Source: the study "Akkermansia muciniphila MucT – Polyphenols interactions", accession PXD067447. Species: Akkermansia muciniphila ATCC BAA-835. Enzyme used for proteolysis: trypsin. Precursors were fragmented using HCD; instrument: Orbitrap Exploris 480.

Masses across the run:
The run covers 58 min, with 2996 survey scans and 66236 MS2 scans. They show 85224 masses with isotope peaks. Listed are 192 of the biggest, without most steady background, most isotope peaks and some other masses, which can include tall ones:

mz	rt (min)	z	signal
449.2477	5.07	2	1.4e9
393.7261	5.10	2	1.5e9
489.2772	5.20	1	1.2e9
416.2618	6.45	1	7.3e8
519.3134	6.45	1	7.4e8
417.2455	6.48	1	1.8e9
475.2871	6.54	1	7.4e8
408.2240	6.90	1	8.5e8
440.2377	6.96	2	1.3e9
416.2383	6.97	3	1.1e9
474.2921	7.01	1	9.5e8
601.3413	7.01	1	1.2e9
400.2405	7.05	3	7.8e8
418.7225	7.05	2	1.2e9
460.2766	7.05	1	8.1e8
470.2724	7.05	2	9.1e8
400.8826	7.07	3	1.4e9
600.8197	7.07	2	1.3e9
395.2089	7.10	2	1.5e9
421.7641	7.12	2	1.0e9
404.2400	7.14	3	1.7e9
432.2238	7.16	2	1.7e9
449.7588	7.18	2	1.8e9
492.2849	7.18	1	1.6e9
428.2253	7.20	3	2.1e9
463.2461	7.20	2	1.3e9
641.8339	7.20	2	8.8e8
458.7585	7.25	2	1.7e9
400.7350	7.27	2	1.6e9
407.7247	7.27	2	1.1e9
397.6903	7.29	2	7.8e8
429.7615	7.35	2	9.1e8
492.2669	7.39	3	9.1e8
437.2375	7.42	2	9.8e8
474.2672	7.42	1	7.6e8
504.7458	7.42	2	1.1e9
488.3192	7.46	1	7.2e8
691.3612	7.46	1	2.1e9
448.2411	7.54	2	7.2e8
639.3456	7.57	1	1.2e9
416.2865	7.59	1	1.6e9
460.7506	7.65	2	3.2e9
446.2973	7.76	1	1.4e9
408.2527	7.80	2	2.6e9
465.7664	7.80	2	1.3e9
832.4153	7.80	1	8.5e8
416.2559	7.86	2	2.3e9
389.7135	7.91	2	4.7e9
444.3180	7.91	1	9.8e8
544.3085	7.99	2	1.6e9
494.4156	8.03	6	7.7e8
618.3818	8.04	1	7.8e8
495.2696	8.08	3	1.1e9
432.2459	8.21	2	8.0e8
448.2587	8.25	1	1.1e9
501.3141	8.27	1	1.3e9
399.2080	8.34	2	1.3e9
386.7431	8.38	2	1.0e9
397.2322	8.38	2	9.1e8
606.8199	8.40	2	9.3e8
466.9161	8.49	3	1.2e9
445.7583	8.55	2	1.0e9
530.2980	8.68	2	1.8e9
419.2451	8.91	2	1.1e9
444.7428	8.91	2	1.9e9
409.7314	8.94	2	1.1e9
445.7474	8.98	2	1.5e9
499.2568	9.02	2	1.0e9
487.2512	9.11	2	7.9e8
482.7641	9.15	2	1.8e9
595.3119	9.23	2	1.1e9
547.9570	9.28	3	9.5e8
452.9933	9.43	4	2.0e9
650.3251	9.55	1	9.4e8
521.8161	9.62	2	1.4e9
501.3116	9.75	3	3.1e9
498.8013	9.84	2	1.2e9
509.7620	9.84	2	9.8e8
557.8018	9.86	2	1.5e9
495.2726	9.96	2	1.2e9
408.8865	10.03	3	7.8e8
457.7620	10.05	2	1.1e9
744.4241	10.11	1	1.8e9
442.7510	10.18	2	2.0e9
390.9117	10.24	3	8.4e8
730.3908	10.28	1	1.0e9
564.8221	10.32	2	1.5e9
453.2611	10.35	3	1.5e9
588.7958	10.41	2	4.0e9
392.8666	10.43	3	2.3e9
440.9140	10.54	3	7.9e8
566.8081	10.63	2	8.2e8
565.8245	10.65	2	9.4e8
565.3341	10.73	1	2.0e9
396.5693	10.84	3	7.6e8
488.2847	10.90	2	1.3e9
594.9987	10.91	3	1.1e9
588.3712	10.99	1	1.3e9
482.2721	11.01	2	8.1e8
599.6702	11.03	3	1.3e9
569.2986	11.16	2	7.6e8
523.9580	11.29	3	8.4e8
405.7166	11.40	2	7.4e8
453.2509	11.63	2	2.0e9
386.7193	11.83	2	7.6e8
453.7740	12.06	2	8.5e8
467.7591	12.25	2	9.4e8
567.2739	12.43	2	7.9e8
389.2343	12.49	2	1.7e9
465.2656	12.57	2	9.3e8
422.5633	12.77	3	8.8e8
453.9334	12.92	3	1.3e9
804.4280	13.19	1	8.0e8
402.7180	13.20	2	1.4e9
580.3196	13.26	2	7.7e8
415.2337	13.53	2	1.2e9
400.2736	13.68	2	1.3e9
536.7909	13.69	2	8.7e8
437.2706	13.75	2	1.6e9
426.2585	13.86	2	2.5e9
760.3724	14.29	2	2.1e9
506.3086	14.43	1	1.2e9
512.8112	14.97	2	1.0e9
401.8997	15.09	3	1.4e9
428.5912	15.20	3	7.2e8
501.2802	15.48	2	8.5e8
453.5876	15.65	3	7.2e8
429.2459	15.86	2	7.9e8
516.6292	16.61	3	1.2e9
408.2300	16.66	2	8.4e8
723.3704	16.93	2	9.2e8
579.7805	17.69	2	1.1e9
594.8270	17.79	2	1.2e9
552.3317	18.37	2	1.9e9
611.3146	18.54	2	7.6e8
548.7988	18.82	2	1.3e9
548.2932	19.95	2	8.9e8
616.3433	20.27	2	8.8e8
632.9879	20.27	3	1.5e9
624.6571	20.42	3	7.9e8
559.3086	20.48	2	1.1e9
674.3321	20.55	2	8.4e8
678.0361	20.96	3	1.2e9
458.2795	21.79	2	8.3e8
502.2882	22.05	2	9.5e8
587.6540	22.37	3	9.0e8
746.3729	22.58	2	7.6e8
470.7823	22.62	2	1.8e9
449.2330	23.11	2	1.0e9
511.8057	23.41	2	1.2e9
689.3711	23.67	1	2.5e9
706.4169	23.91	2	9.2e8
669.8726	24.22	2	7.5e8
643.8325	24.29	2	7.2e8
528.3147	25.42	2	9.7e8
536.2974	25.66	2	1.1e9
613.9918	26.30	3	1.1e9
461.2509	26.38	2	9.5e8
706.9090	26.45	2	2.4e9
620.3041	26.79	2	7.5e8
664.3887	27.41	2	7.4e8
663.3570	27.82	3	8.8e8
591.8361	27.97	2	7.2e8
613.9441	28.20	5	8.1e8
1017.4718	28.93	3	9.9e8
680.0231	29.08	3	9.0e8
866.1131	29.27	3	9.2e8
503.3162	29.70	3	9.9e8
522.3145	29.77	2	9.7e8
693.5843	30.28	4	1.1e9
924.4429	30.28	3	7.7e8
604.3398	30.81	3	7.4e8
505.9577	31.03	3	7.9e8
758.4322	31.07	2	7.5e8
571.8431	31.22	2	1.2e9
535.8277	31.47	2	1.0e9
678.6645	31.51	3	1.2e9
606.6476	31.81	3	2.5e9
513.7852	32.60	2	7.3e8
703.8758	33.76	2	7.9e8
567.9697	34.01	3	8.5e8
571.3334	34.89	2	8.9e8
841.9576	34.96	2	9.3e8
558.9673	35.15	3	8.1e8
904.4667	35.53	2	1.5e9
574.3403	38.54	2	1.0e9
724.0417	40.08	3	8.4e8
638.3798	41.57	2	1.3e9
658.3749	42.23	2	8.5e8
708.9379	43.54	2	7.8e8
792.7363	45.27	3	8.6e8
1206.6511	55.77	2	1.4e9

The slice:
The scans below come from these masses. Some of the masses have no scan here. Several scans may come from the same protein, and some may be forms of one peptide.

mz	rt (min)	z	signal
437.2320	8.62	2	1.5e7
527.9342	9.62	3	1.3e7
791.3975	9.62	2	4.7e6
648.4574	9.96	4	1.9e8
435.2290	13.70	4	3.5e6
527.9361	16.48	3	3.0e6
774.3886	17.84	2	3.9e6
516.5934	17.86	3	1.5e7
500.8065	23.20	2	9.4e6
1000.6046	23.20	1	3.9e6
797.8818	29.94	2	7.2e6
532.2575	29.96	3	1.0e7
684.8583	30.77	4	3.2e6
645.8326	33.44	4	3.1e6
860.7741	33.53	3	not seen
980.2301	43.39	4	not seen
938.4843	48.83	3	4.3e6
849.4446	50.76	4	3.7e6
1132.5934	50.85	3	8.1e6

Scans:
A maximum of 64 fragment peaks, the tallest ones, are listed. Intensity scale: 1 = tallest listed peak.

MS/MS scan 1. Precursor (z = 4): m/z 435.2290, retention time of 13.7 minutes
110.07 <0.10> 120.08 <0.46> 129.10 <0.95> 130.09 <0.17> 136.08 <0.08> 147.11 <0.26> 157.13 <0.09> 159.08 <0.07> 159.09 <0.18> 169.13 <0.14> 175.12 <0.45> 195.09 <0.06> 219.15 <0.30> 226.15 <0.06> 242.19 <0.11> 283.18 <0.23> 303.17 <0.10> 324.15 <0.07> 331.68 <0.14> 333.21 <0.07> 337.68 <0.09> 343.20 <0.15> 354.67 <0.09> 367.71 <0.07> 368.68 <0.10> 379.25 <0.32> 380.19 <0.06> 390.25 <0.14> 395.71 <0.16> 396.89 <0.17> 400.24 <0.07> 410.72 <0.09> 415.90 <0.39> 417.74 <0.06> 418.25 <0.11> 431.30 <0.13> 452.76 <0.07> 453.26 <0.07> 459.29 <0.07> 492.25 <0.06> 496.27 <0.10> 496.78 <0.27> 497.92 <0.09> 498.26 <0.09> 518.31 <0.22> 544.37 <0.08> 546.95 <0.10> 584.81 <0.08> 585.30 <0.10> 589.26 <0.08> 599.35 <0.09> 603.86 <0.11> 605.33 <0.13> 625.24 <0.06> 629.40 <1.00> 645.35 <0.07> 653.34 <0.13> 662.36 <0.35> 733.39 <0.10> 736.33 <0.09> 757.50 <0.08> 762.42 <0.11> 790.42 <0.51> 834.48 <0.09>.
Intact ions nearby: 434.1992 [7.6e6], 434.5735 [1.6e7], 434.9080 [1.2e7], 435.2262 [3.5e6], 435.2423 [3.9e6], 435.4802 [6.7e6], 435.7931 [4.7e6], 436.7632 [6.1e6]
Matched peaks: 175.12: y1 +R, 390.25: y3 +SK, 518.31: y5 +GA, 605.33: y6 +S, 303.17: y6²⁺, 662.36: y7 +G, 331.68: y7²⁺, 733.39: y8 +A, 790.42: y9 +G, 395.71: y9²⁺, 584.81: y13²⁺, 653.34: y14²⁺ +H, 497.92: y15³⁺ +W, 546.95: y16³⁺ +F, 219.15: a2, 110.07: immonium H, 120.08: immonium F, 159.09: immonium W, 498.26: y15³⁺ M+1
Rank 1: VFWHGHAIGAGSGASKR (0.99)
Protein: Ribonuclease 3 (rnc, B2UPF8)

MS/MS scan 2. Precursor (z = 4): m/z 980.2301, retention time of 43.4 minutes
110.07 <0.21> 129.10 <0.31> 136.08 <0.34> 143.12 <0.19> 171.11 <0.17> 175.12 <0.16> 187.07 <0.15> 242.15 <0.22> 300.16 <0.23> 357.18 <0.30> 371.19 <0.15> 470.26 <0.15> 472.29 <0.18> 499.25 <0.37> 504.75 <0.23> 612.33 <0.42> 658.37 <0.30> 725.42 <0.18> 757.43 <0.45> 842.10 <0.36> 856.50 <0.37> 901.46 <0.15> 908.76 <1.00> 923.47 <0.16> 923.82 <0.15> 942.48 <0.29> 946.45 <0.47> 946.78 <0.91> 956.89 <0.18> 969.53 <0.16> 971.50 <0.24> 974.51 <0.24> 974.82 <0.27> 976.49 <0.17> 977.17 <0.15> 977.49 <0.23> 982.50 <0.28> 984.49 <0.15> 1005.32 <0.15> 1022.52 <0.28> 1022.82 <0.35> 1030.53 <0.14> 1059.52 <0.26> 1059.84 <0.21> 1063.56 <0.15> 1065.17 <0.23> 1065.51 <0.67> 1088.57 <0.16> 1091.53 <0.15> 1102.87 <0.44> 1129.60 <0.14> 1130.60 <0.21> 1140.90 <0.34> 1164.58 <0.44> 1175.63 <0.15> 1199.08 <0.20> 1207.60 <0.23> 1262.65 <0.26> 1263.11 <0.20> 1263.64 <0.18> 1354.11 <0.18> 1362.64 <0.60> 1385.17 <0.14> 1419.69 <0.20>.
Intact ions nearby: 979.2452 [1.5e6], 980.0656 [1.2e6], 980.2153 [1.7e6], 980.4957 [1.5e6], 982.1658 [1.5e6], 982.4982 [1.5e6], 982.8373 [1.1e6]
Matched peaks: 175.12: y1 +R, 504.75: y8²⁺, 1199.08: y20²⁺, 1362.64: y23²⁺ +PET, 908.76: y23³⁺, 946.45: y24³⁺ +L, 1065.17: y27³⁺ +QDI, 1102.87: y28³⁺ +L, 187.07: b2 +GE, 300.16: b3 +L, 499.25: b5 +QA, 612.33: b6 +I, 725.42: b7 +L, 1354.11: y23-NH3²⁺, 1263.11: b23-NH3²⁺, 357.18: internal-LQD, 371.19: internal-ELQ, 470.26: internal-ILQD, 136.08: immonium Y, 946.78: y24³⁺ M+1
Rank 1: GELQAILQDILPETPSYETEEKGPRDAENRFESR (0.90)
Protein: Ribonuclease 3 (rnc, B2UPF8)

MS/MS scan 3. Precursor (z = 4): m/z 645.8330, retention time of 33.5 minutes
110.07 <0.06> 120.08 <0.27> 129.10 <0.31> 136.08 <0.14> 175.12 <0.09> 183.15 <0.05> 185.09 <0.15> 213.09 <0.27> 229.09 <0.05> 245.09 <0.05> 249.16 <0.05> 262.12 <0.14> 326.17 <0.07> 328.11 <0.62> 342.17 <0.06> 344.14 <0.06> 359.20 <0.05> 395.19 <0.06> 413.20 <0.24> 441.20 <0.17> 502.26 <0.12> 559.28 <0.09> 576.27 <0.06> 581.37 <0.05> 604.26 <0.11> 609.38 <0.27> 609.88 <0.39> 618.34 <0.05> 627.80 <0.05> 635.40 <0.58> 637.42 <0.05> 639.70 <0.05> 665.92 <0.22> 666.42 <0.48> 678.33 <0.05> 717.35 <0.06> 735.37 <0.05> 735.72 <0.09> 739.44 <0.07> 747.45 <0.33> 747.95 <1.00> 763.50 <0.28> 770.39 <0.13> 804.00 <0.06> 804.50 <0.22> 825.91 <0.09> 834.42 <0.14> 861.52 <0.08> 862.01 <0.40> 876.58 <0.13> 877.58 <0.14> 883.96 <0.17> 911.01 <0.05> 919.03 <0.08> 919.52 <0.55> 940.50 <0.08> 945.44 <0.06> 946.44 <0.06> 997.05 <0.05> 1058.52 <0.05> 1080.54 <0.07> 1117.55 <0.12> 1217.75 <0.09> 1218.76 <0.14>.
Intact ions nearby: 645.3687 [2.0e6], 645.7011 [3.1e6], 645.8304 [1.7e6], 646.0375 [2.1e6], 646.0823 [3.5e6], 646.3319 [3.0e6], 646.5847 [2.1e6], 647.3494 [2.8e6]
Matched peaks: 175.12: y1 +R, 502.26: y4 +PET, 359.20: y6²⁺ +SK, 1117.55: y10, 559.28: y10²⁺, 627.80: y11²⁺ +H, 678.33: y12²⁺ +T, 770.39: y14²⁺ +AL, 834.42: y15²⁺ +Q, 883.96: y16²⁺ +V, 940.50: y17²⁺ +L, 997.05: y18²⁺ +L, 735.72: y20³⁺ +PD, 262.12: b2 +FN, 825.91: y15-NH3²⁺, 245.09: b2-NH3, 110.07: immonium H, 120.08: immonium F
Rank 1: FNNPDLLVQALTHPSTDSKPETR (0.99)
Protein: Ribonuclease 3 (rnc, B2UPF8)

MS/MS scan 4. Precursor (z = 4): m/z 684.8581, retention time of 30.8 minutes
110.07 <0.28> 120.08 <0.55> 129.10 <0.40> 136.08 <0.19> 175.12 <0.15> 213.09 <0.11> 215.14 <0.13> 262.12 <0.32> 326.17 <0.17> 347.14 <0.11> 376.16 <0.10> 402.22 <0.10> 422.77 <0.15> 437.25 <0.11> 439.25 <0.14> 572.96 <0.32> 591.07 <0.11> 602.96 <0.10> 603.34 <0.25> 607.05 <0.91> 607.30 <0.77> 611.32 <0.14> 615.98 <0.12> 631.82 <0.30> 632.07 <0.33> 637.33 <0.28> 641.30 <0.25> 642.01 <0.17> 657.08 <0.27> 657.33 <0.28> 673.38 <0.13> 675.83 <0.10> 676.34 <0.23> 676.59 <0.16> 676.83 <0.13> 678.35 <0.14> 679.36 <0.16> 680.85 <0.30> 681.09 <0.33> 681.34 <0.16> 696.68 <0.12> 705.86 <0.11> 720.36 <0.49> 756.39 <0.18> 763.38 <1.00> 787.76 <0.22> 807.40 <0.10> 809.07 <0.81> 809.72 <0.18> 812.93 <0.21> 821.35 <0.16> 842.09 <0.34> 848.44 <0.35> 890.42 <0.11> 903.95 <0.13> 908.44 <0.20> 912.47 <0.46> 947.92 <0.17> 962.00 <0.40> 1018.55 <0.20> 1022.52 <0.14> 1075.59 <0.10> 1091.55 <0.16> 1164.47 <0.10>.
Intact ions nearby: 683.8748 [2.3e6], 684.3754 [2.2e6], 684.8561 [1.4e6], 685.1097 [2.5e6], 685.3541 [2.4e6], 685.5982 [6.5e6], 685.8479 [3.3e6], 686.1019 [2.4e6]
Compared with scan 3, the neutral mass is about 156.10 Da heavier. Shared peaks include that scan's b2 and y1. Moved by the same mass, divided by the ion's charge: scan 3's y6²⁺ to 437.25 (y7²⁺ here), y10²⁺ to 637.33 (y11²⁺ here), y11²⁺ to 705.86 (y12²⁺ here), y12²⁺ to 756.39 (y13²⁺ here), y14²⁺ to 848.44 (y15²⁺ here).
Matched peaks: 175.12: y1 +R, 437.25: y7²⁺, 637.33: y11²⁺, 705.86: y12²⁺ +H, 756.39: y13²⁺ +T, 812.93: y14²⁺ +L, 848.44: y15²⁺ +A, 912.47: y16²⁺ +Q, 962.00: y17²⁺ +V, 1018.55: y18²⁺ +L, 679.36: y18³⁺, 787.76: y21³⁺ +PDL, 591.07: y21⁴⁺, 262.12: b2 +FN, 376.16: b3 +N, 903.95: y16-NH3²⁺, 326.17: internal-PDL, 439.25: internal-PDLL, 110.07: immonium H, 120.08: immonium F
Rank 1: FNNPDLLVQALTHPSTDSKPETRR (0.99)
Protein: Ribonuclease 3 (rnc, B2UPF8)

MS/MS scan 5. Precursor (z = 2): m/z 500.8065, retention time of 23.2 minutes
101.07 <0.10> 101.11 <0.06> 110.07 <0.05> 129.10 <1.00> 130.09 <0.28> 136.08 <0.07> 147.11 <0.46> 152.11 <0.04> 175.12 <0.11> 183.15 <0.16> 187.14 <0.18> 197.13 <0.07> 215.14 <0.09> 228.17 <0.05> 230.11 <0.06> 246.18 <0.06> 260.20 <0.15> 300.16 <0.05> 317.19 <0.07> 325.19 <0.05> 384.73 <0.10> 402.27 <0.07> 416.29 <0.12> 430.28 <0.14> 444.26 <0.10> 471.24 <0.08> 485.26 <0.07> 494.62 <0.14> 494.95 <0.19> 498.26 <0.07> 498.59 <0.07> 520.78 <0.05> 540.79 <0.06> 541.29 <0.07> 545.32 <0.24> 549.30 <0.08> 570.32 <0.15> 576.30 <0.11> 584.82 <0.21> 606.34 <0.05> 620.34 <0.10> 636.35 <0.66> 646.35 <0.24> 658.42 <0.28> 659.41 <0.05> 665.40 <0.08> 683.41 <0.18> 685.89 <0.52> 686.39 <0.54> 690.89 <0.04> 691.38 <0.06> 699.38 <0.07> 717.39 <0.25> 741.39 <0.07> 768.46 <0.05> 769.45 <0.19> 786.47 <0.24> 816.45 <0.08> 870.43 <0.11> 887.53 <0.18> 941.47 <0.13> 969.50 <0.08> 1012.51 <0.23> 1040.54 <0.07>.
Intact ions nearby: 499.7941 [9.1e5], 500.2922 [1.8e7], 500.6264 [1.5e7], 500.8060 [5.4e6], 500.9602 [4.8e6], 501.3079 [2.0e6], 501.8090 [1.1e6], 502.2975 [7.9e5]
Matched peaks: 147.11: y1 +K, 246.18: y2 +V, 416.29: y4 +GI, 658.42: y6 +IE, 786.47: y7 +Q, 887.53: y8 +T, 444.26: y8²⁺, 215.14: b2 +LT, 129.10: y1-H2O, 130.09: y1-NH3, 228.17: y2-H2O, 768.46: y7-H2O, 769.45: y7-NH3, 384.73: y7-H2O²⁺, 197.13: b2-H2O, 325.19: b3-H2O, 187.14: a2, 300.16: internal-IEG, 101.07: immonium Q, 101.11: immonium K
Rank 1: LTQIEGIVK (0.99)
Protein: Uncharacterized protein (Amuc_0332, B2UMW5)
Looks chimeric with: SGKTPVLVATDIAAR/3 at m/z 500.29, with 175.12: y1, 317.19: y3, 430.28: y4, 570.32: b6, 646.35: y6, 683.41: b7, 717.39: y7, 816.45: y8

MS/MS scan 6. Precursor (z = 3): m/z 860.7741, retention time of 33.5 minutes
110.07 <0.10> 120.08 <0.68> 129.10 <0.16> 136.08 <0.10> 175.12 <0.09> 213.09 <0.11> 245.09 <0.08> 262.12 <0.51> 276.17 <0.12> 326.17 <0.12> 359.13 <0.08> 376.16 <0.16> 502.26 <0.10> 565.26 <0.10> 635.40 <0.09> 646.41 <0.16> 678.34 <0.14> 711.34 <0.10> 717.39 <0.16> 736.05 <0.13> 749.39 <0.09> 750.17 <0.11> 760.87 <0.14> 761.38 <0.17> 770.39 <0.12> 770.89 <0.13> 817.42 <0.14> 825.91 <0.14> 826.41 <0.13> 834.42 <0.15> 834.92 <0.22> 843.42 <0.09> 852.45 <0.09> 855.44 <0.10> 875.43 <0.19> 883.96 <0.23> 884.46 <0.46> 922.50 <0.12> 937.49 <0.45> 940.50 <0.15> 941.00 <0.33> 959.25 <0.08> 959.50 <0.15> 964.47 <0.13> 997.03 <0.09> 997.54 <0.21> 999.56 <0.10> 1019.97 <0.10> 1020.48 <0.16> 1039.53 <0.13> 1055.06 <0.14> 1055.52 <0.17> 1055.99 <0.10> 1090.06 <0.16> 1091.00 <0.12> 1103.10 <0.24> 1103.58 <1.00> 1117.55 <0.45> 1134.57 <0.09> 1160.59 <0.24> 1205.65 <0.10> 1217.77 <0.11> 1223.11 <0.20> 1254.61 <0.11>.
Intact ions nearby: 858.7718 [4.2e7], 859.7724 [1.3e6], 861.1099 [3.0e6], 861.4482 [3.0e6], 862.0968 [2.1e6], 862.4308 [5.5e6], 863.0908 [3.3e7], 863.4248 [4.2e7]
Same neutral mass as scan 3, in a different charge state and at about the same time. Recurring here: that scan's y4, y10, y12²⁺, y14²⁺, y15²⁺, y16²⁺, y17²⁺ and y18²⁺.
Matched peaks: 175.12: y1 +R, 276.17: y2 +T, 502.26: y4 +PE, 717.39: y6 +SK, 1117.55: y10, 1254.61: y11 +H, 678.34: y12²⁺ +T, 770.39: y14²⁺ +AL, 834.42: y15²⁺ +Q, 883.96: y16²⁺ +V, 940.50: y17²⁺ +L, 997.03: y18²⁺ +L, 262.12: b2 +FN, 376.16: b3 +N, 761.38: y14-H2O²⁺, 825.91: y15-NH3²⁺, 875.43: y16-NH3²⁺, 245.09: b2-NH3, 359.13: b3-NH3, 326.17: internal-PDL, 110.07: immonium H, 120.08: immonium F, 770.89: y14²⁺ M+1, 834.92: y15²⁺ M+1, 884.46: y16²⁺ M+1, 941.00: y17²⁺ M+1, 997.54: y18²⁺ M+1
Rank 1: FNNPDLLVQALTHPSTDSKPETR (0.99)
Protein: Ribonuclease 3 (rnc, B2UPF8)

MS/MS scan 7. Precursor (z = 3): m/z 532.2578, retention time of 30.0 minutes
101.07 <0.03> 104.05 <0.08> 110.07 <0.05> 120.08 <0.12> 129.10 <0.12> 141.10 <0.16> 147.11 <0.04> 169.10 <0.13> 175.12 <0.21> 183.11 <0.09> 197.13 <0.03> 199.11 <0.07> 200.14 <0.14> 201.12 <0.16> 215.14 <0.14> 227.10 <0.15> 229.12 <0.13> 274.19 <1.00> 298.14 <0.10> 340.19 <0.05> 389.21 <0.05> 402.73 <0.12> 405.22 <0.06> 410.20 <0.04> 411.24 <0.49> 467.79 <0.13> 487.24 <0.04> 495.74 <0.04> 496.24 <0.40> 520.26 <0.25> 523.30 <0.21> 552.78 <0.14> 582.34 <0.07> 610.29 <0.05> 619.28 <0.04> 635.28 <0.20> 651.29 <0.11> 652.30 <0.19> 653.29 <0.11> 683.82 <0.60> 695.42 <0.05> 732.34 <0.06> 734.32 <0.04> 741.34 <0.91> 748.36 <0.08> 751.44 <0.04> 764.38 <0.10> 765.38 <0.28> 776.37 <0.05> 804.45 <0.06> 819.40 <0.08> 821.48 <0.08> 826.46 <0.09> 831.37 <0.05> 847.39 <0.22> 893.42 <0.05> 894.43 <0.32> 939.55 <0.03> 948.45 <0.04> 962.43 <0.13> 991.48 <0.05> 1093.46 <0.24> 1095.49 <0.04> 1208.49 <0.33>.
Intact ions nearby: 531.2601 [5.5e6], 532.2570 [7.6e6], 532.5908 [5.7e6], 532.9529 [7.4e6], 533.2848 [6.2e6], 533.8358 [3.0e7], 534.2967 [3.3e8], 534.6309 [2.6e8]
Matched peaks: 175.12: y1 +R, 274.19: y2 +V, 389.21: y3 +D, 520.26: y4 +M, 635.28: y5 +D, 748.36: y6 +L, 819.40: y7 +A, 410.20: y7²⁺, 948.45: y8 +E, 552.78: y9²⁺ +R, 610.29: y10²⁺ +D, 683.82: y11²⁺ +F, 741.34: y12²⁺ +D, 229.12: b2 +ID, 847.39: b7, 732.34: y12-H2O²⁺, 201.12: a2, 104.05: immonium M, 120.08: immonium F
Rank 1: IDFDREALDMDVR (0.99)
Protein: Uncharacterized protein (Amuc_0332, B2UMW5)

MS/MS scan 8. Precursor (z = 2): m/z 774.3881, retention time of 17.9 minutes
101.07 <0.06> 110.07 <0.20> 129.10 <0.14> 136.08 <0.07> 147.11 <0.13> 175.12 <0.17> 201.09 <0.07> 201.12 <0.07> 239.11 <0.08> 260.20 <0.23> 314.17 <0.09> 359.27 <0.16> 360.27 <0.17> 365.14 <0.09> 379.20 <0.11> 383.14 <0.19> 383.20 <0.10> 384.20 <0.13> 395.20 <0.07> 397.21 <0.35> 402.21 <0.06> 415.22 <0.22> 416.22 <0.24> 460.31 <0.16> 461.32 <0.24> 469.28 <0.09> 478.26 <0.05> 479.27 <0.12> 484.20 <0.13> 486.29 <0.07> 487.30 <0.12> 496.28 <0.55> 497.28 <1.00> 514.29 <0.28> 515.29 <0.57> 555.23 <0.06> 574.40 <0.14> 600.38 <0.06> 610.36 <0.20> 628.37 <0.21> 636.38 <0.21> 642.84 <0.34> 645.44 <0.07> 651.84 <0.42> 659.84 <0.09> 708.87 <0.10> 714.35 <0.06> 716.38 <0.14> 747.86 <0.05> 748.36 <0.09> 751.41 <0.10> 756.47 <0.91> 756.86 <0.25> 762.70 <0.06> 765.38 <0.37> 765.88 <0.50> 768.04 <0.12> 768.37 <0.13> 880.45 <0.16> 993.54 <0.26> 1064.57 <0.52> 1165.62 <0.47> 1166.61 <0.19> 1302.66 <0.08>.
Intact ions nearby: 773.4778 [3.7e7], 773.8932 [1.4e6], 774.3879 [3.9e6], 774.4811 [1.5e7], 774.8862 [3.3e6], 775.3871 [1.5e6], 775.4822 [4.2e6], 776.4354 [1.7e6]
Matched peaks: 175.12: y1 +R, 395.20: y3 +GY, 636.38: y5 +KL, 751.41: y6 +D, 880.45: y7 +E, 993.54: y8 +L, 1064.57: y9 +A, 1165.62: y10 +T, 651.84: y11²⁺ +H, 708.87: y12²⁺ +N, 484.20: b4, 555.23: b5 +A, 642.84: y11-H2O²⁺, 365.14: b3-H2O, 765.38: prec-H2O²⁺, 765.88: prec-NH3²⁺, 239.11: internal-HT, 314.17: internal-ALE, 415.22: internal-TALE, 110.07: immonium H, 136.08: immonium Y
Rank 1: MNHTALEDKLGYR (0.99)
Protein: Ribonuclease 3 (rnc, B2UPF8)

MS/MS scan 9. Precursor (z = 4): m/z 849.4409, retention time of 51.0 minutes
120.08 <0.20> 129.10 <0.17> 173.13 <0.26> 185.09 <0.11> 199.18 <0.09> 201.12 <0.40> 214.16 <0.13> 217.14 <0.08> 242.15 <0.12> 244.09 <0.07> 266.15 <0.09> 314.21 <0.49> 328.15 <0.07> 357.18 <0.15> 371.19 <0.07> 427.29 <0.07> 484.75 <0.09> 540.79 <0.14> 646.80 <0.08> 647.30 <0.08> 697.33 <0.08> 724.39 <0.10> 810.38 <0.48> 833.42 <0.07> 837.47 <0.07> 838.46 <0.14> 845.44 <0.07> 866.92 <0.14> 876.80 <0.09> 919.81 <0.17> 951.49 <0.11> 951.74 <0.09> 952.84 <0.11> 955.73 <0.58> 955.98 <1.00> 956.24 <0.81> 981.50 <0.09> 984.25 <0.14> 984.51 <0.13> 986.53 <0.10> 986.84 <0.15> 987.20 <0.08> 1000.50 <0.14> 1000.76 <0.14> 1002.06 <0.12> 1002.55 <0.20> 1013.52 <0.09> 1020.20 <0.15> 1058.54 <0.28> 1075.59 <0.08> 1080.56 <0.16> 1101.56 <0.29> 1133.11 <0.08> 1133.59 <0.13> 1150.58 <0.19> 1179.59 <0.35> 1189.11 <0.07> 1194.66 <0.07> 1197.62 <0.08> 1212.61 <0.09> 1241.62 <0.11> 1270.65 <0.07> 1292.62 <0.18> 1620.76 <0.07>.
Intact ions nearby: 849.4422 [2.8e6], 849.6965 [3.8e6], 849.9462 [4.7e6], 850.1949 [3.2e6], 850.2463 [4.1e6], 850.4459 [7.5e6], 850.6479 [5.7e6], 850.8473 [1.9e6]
Matched peaks: 1292.62: y11, 646.80: y11²⁺, 697.33: y12²⁺ +T, 810.38: y14²⁺ +PE, 866.92: y15²⁺ +L, 1101.56: y19²⁺, 1013.52: y27³⁺, 357.18: b3 +EIN, 1080.56: b10, 540.79: b10²⁺, 647.30: y11²⁺ M+1
Rank 1: EINPKGELQAILQDILPETPSYETEEKGPR (0.60); or none of these (0.40)
Protein: Ribonuclease 3 (rnc, B2UPF8), if the peptide is right

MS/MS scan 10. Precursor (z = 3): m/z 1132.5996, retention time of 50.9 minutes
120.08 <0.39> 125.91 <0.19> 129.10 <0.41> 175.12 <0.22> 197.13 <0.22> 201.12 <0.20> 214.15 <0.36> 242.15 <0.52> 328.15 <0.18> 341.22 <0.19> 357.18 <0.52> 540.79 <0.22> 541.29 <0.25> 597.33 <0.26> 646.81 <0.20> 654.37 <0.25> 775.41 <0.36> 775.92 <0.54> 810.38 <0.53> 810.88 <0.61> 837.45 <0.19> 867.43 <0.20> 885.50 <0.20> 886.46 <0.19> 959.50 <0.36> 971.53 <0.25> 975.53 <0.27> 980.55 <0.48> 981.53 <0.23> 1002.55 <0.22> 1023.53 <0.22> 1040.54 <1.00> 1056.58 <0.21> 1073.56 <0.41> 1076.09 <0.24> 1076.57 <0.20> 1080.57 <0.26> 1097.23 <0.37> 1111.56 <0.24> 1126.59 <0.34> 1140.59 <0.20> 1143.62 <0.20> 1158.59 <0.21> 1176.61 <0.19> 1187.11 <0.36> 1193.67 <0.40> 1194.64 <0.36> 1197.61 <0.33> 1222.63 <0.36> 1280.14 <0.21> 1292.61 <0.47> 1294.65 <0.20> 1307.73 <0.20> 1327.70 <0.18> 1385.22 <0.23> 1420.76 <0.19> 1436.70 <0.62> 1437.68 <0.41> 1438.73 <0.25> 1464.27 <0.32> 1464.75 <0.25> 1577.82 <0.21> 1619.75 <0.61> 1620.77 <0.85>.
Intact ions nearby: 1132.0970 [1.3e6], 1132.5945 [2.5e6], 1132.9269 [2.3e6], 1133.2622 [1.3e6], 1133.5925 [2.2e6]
Matched peaks: 175.12: y1 +R, 1292.61: y11, 646.81: y11²⁺, 1619.75: y14 +PET, 810.38: y14²⁺, 357.18: b3 +EIN, 1080.57: b10, 540.79: b10²⁺, 1193.67: b11 +I, 597.33: b11²⁺, 775.41: b14²⁺ +LQD, 1176.61: b11-NH3, 1126.59: prec-NH3³⁺, 328.15: internal-PET, 541.29: b10²⁺ M+1, 775.92: b14²⁺ M+1, 810.88: y14²⁺ M+1
Rank 1: EINPKGELQAILQDILPETPSYETEEKGPR as its M+1 isotope (0.60); or none of these (0.40)
Protein: Ribonuclease 3 (rnc, B2UPF8), if the peptide is right

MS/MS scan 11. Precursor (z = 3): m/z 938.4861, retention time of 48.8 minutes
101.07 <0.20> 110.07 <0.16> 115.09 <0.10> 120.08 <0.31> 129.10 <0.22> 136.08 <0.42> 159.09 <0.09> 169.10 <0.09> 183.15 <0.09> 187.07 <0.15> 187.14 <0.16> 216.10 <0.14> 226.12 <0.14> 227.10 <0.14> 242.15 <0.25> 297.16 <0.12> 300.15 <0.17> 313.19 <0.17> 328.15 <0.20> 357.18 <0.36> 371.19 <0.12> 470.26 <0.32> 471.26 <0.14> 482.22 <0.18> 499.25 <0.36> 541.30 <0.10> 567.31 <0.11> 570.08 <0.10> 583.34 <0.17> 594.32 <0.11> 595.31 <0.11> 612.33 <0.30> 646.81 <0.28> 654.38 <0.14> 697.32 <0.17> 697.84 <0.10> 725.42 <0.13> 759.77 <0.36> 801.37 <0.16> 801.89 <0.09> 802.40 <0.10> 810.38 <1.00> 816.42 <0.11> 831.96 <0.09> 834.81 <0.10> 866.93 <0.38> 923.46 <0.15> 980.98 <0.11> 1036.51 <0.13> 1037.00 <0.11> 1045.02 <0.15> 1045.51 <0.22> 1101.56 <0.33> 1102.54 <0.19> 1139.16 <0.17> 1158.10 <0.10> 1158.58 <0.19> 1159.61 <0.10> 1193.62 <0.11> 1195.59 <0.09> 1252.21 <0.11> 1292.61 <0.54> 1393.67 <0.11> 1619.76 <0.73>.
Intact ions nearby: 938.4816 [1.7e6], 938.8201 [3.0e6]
Against scan 2, this peptide measures about 1104.45 Da lighter. The peaks in common include scan 2's b2, b3, b5, b6 and b7.
Matched peaks: 816.42: y7, 1292.61: y11, 646.81: y11²⁺, 1393.67: y12 +T, 697.32: y12²⁺, 1619.76: y14 +PE, 810.38: y14²⁺, 866.93: y15²⁺ +L, 923.46: y16²⁺ +I, 980.98: y17²⁺ +D, 1045.02: y18²⁺ +Q, 1101.56: y19²⁺ +L, 1158.10: y20²⁺ +I, 1193.62: y21²⁺ +A, 187.07: b2 +GE, 300.15: b3 +L, 499.25: b5 +QA, 612.33: b6 +I, 725.42: b7 +L, 801.37: y14-H2O²⁺, 1036.51: y18-NH3²⁺, 482.22: b5-NH3, 594.32: b6-H2O, 595.31: b6-NH3, 471.26: a5, 227.10: internal-PE, 242.15: internal-LQ, 313.19: internal-LQA, 328.15: internal-PET, 357.18: internal-LQD, 371.19: internal-ELQ, 470.26: internal-ILQD, 101.07: immonium Q, 136.08: immonium Y
Rank 1: GELQAILQDILPETPSYETEEKGPR (0.90)
Protein: Ribonuclease 3 (rnc, B2UPF8)

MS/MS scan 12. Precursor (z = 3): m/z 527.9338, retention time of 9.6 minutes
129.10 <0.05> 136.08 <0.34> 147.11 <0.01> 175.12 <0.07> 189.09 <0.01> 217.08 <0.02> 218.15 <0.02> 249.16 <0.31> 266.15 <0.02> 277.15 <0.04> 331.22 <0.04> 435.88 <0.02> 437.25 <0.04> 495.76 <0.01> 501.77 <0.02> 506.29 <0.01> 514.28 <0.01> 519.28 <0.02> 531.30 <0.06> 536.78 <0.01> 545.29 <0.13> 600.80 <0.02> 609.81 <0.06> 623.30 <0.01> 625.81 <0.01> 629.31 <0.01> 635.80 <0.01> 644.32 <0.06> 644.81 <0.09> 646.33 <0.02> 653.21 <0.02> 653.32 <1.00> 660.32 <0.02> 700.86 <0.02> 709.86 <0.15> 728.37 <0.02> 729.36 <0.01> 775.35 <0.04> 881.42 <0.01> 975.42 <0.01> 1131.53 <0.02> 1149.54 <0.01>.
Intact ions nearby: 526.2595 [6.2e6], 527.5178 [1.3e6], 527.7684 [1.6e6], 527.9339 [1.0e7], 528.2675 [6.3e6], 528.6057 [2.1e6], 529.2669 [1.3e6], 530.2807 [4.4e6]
Matched peaks: 175.12: y1 +R, 331.22: y2 +R, 531.30: y4 +AE, 266.15: y4²⁺, 646.33: y5 +D, 437.25: y7²⁺ +KV, 501.77: y8²⁺ +E, 545.29: y9²⁺ +S, 609.81: y10²⁺ +E, 653.32: y11²⁺ +S, 435.88: y11³⁺, 709.86: y12²⁺ +I, 277.15: b2 +YI, 514.28: y4-NH3, 629.31: y5-NH3, 728.37: y6-NH3, 536.78: y9-NH3²⁺, 600.80: y10-H2O²⁺, 644.32: y11-H2O²⁺, 644.81: y11-NH3²⁺, 700.86: y12-H2O²⁺, 249.16: a2, 189.09: internal-SE-CO, 217.08: internal-SE, 136.08: immonium Y
Rank 1: YISESEKVDAERR (0.99)
Protein: Uncharacterized protein (Amuc_0332, B2UMW5)

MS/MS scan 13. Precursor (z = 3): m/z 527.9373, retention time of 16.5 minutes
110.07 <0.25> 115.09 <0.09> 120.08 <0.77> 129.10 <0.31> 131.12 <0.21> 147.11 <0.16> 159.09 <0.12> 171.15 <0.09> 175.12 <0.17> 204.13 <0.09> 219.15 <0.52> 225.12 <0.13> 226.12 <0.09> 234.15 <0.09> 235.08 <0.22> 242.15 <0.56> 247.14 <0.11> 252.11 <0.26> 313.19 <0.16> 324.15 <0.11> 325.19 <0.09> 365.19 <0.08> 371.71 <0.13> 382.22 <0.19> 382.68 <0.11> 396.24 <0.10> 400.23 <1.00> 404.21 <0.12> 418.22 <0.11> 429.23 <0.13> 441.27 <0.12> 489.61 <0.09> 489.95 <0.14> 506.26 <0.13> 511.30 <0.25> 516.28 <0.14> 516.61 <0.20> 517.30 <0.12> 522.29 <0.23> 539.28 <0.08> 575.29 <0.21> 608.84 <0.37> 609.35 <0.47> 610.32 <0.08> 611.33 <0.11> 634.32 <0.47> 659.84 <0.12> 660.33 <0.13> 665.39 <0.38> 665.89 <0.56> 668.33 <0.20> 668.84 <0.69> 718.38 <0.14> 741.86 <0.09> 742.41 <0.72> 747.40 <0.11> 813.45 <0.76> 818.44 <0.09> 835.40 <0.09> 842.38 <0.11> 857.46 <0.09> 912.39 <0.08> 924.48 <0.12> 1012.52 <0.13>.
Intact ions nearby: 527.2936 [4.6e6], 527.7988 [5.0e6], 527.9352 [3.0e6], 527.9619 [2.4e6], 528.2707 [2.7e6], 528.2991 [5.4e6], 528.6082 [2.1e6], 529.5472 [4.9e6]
Relative to scan 1, the neutral mass is about 156.10 Da lighter. Moved by the same mass, divided by the ion's charge: scan 1's y6²⁺ to 225.12 (y5²⁺ here), y7 to 506.26 (y6 here), y9 to 634.32 (y8 here), y14²⁺ to 575.29 (y13²⁺ here).
Matched peaks: 147.11: y1 +K, 234.15: y2 +S, 225.12: y5²⁺ +SGA, 506.26: y6 +G, 634.32: y8 +GA, 747.40: y9 +I, 818.44: y10 +A, 1012.52: y12 +GH, 575.29: y13²⁺ +H, 668.33: y14²⁺ +W, 741.86: y15²⁺ +F, 247.14: b2 +VF, 382.68: b6²⁺, 835.40: b7 +A, 129.10: y1-H2O, 365.19: y9-H2O²⁺, 219.15: a2, 110.07: immonium H, 120.08: immonium F, 159.09: immonium W
Rank 1: VFWHGHAIGAGSGASK (0.99)
Protein: Ribonuclease 3 (rnc, B2UPF8)
Looks chimeric with: IQAPQVVDGK/2 at m/z 527.80, with 204.13: y2, 242.15: b2, 313.19: b3, 517.30: y5, 742.41: y7, 813.45: y8

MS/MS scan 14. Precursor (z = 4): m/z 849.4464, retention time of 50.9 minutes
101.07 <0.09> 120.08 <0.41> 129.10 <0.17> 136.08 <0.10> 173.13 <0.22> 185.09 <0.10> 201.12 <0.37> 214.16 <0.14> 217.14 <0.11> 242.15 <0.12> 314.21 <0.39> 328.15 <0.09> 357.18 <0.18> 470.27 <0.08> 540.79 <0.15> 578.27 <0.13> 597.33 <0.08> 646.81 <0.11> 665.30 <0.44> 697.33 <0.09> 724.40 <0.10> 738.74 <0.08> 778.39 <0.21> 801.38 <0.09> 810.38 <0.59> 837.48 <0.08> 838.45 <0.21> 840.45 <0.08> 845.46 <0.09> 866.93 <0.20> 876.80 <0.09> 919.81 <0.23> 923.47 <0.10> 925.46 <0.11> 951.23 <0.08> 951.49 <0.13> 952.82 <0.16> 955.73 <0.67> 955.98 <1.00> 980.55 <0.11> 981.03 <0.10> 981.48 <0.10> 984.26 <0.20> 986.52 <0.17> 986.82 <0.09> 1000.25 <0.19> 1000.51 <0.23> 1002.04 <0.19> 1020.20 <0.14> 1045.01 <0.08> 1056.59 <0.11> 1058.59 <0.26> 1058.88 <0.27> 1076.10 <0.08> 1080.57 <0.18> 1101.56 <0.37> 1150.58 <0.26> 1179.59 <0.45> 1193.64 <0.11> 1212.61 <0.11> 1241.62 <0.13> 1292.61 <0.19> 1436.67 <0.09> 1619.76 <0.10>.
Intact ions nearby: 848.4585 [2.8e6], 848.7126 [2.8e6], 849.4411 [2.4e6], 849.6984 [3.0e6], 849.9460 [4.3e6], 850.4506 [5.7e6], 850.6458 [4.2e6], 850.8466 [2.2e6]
Against scan 11, the neutral mass is about 581.32 Da heavier. The peaks in common include scan 11's y11²⁺, y12²⁺, y14, y14²⁺, y15²⁺, y16²⁺, y18²⁺ and y19²⁺. Shifted by that mass: scan 11's b5 to 1080.57 (b10 here), b6 to 1193.64 (b11 here).
Matched peaks: 1292.61: y11, 646.81: y11²⁺, 697.33: y12²⁺ +T, 1619.76: y14 +PE, 810.38: y14²⁺, 866.93: y15²⁺ +L, 923.47: y16²⁺ +I, 1045.01: y18²⁺ +QD, 1101.56: y19²⁺ +L, 357.18: b3 +EIN, 1080.57: b10, 540.79: b10²⁺, 1193.64: b11 +I, 597.33: b11²⁺, 801.38: y14-H2O²⁺, 328.15: internal-PET, 101.07: immonium Q, 136.08: immonium Y
Rank 1: EINPKGELQAILQDILPETPSYETEEKGPR (0.90)
Protein: Ribonuclease 3 (rnc, B2UPF8)
Looks chimeric with: QLVRYPELGISLDFSKLPLDDAFLSSMQGR/4 at m/z 849.70, with 242.15: b2, 578.27: y5, 665.30: y6, 778.39: y7, 925.46: y8, 1056.59: b9

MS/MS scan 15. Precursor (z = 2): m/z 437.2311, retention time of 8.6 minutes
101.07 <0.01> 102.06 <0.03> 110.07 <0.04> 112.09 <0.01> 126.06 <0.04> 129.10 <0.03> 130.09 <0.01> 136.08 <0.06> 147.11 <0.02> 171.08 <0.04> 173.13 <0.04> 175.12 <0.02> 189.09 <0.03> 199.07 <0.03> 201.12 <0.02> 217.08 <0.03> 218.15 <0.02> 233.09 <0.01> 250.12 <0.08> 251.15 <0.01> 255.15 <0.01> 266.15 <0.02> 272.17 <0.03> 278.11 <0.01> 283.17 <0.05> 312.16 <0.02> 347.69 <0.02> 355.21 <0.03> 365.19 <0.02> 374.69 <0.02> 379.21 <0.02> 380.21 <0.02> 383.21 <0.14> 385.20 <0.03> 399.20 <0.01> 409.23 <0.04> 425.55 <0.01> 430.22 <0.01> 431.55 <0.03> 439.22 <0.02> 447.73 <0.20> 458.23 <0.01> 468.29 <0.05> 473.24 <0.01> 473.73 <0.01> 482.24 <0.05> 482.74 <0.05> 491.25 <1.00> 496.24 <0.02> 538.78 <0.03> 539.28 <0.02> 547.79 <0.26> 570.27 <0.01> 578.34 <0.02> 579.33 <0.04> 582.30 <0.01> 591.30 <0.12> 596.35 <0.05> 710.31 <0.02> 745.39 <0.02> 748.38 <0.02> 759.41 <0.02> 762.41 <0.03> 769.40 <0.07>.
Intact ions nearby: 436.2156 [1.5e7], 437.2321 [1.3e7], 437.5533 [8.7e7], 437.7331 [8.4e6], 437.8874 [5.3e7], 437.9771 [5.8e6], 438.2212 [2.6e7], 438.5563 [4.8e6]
Matched peaks: 147.11: y1 +K, 218.15: y2 +A, 355.21: y3 +H, 468.29: y4 +L, 596.35: y5 +Q, 759.41: y6 +Y, 380.21: y6²⁺, 278.11: b2 +NY, 129.10: y1-H2O, 130.09: y1-NH3, 201.12: y2-NH3, 579.33: y5-NH3, 250.12: a2, 101.07: immonium Q, 110.07: immonium H, 136.08: immonium Y
Rank 1: NYQLHAK (0.99)
Protein: Uncharacterized protein (Amuc_0332, B2UMW5)

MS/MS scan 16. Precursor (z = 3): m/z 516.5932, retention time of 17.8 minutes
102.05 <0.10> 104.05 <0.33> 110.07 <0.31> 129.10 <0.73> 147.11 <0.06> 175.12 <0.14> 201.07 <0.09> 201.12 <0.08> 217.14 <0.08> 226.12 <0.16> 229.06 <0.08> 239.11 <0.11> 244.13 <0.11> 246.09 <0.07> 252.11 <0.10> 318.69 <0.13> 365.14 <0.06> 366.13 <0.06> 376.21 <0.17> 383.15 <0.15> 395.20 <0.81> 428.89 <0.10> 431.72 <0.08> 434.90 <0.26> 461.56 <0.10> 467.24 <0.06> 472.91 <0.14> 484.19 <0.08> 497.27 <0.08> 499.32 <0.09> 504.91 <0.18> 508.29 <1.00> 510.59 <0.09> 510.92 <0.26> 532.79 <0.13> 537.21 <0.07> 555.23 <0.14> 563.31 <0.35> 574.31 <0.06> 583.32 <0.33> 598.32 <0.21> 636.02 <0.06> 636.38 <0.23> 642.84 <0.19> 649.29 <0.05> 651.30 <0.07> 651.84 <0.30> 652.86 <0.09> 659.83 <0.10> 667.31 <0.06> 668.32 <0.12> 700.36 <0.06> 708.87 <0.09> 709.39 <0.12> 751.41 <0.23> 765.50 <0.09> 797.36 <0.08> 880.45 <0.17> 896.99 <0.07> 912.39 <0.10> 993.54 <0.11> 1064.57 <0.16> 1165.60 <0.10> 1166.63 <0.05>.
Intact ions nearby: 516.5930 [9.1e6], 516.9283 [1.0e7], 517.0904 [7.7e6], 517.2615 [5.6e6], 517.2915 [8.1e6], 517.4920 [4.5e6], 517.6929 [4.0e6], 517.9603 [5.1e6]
The same neutral mass as scan 8, at another charge and at about the same time. Recurring here: scan 8's y3, y5, y6, y7, y8, y9, y11²⁺ and y12²⁺.
Matched peaks: 175.12: y1 +R, 395.20: y3 +GY, 508.29: y4 +L, 636.38: y5 +K, 318.69: y5²⁺, 751.41: y6 +D, 376.21: y6²⁺, 880.45: y7 +E, 993.54: y8 +L, 497.27: y8²⁺, 1064.57: y9 +A, 532.79: y9²⁺, 583.32: y10²⁺ +T, 651.84: y11²⁺ +H, 434.90: y11³⁺, 708.87: y12²⁺ +N, 472.91: y12³⁺, 246.09: b2 +MN, 383.15: b3 +H, 484.19: b4 +T, 555.23: b5 +A, 668.32: b6 +L, 797.36: b7 +E, 912.39: b8 +D, 431.72: y7-H2O²⁺, 574.31: y10-H2O²⁺, 642.84: y11-H2O²⁺, 700.36: y12-NH3²⁺, 229.06: b2-NH3, 365.14: b3-H2O, 366.13: b3-NH3, 510.59: prec-H2O³⁺, 510.92: prec-NH3³⁺, 239.11: internal-HT, 244.13: internal-DK, 252.11: internal-NH, 102.05: immonium E, 104.05: immonium M, 110.07: immonium H
Rank 1: MNHTALEDKLGYR (0.99)
Protein: Ribonuclease 3 (rnc, B2UPF8)

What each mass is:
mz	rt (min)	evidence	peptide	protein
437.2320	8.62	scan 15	NYQLHAK	Uncharacterized protein (B2UMW5)
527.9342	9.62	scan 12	YISESEKVDAERR	Uncharacterized protein (B2UMW5)
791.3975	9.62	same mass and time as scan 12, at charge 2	YISESEKVDAERR	Uncharacterized protein (B2UMW5)
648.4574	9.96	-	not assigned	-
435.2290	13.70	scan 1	VFWHGHAIGAGSGASKR	rnc
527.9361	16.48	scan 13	VFWHGHAIGAGSGASK	rnc
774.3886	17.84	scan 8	MNHTALEDKLGYR	rnc
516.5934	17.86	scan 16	MNHTALEDKLGYR	rnc
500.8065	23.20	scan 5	LTQIEGIVK	Uncharacterized protein (B2UMW5)
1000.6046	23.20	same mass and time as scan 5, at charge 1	LTQIEGIVK	Uncharacterized protein (B2UMW5)
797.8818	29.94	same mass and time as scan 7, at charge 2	IDFDREALDMDVR	Uncharacterized protein (B2UMW5)
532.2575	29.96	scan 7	IDFDREALDMDVR	Uncharacterized protein (B2UMW5)
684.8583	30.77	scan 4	FNNPDLLVQALTHPSTDSKPETRR	rnc
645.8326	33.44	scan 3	FNNPDLLVQALTHPSTDSKPETR	rnc
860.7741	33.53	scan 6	FNNPDLLVQALTHPSTDSKPETR	rnc
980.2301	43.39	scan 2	GELQAILQDILPETPSYETEEKGPRDAENRFESR	rnc
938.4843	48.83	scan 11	GELQAILQDILPETPSYETEEKGPR	rnc
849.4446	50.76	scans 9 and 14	EINPKGELQAILQDILPETPSYETEEKGPR	rnc
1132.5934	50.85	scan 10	EINPKGELQAILQDILPETPSYETEEKGPR as its M+1 isotope (uncertain)	rnc, if the peptide is right

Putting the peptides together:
- Scans 1, 2, 3, 4, 6, 8, 11, 13, 14 and 16: 8 peptides of Ribonuclease 3 (rnc, B2UPF8). These scans cover residues 1-37 and 155-210 of its 231 residues. Scans 9 and 10 may belong here too.
- Scans 5, 7, 12 and 15: 4 peptides of Uncharacterized protein (Amuc_0332, B2UMW5). These scans cover residues 68-83 and 89-114 of its 149 residues.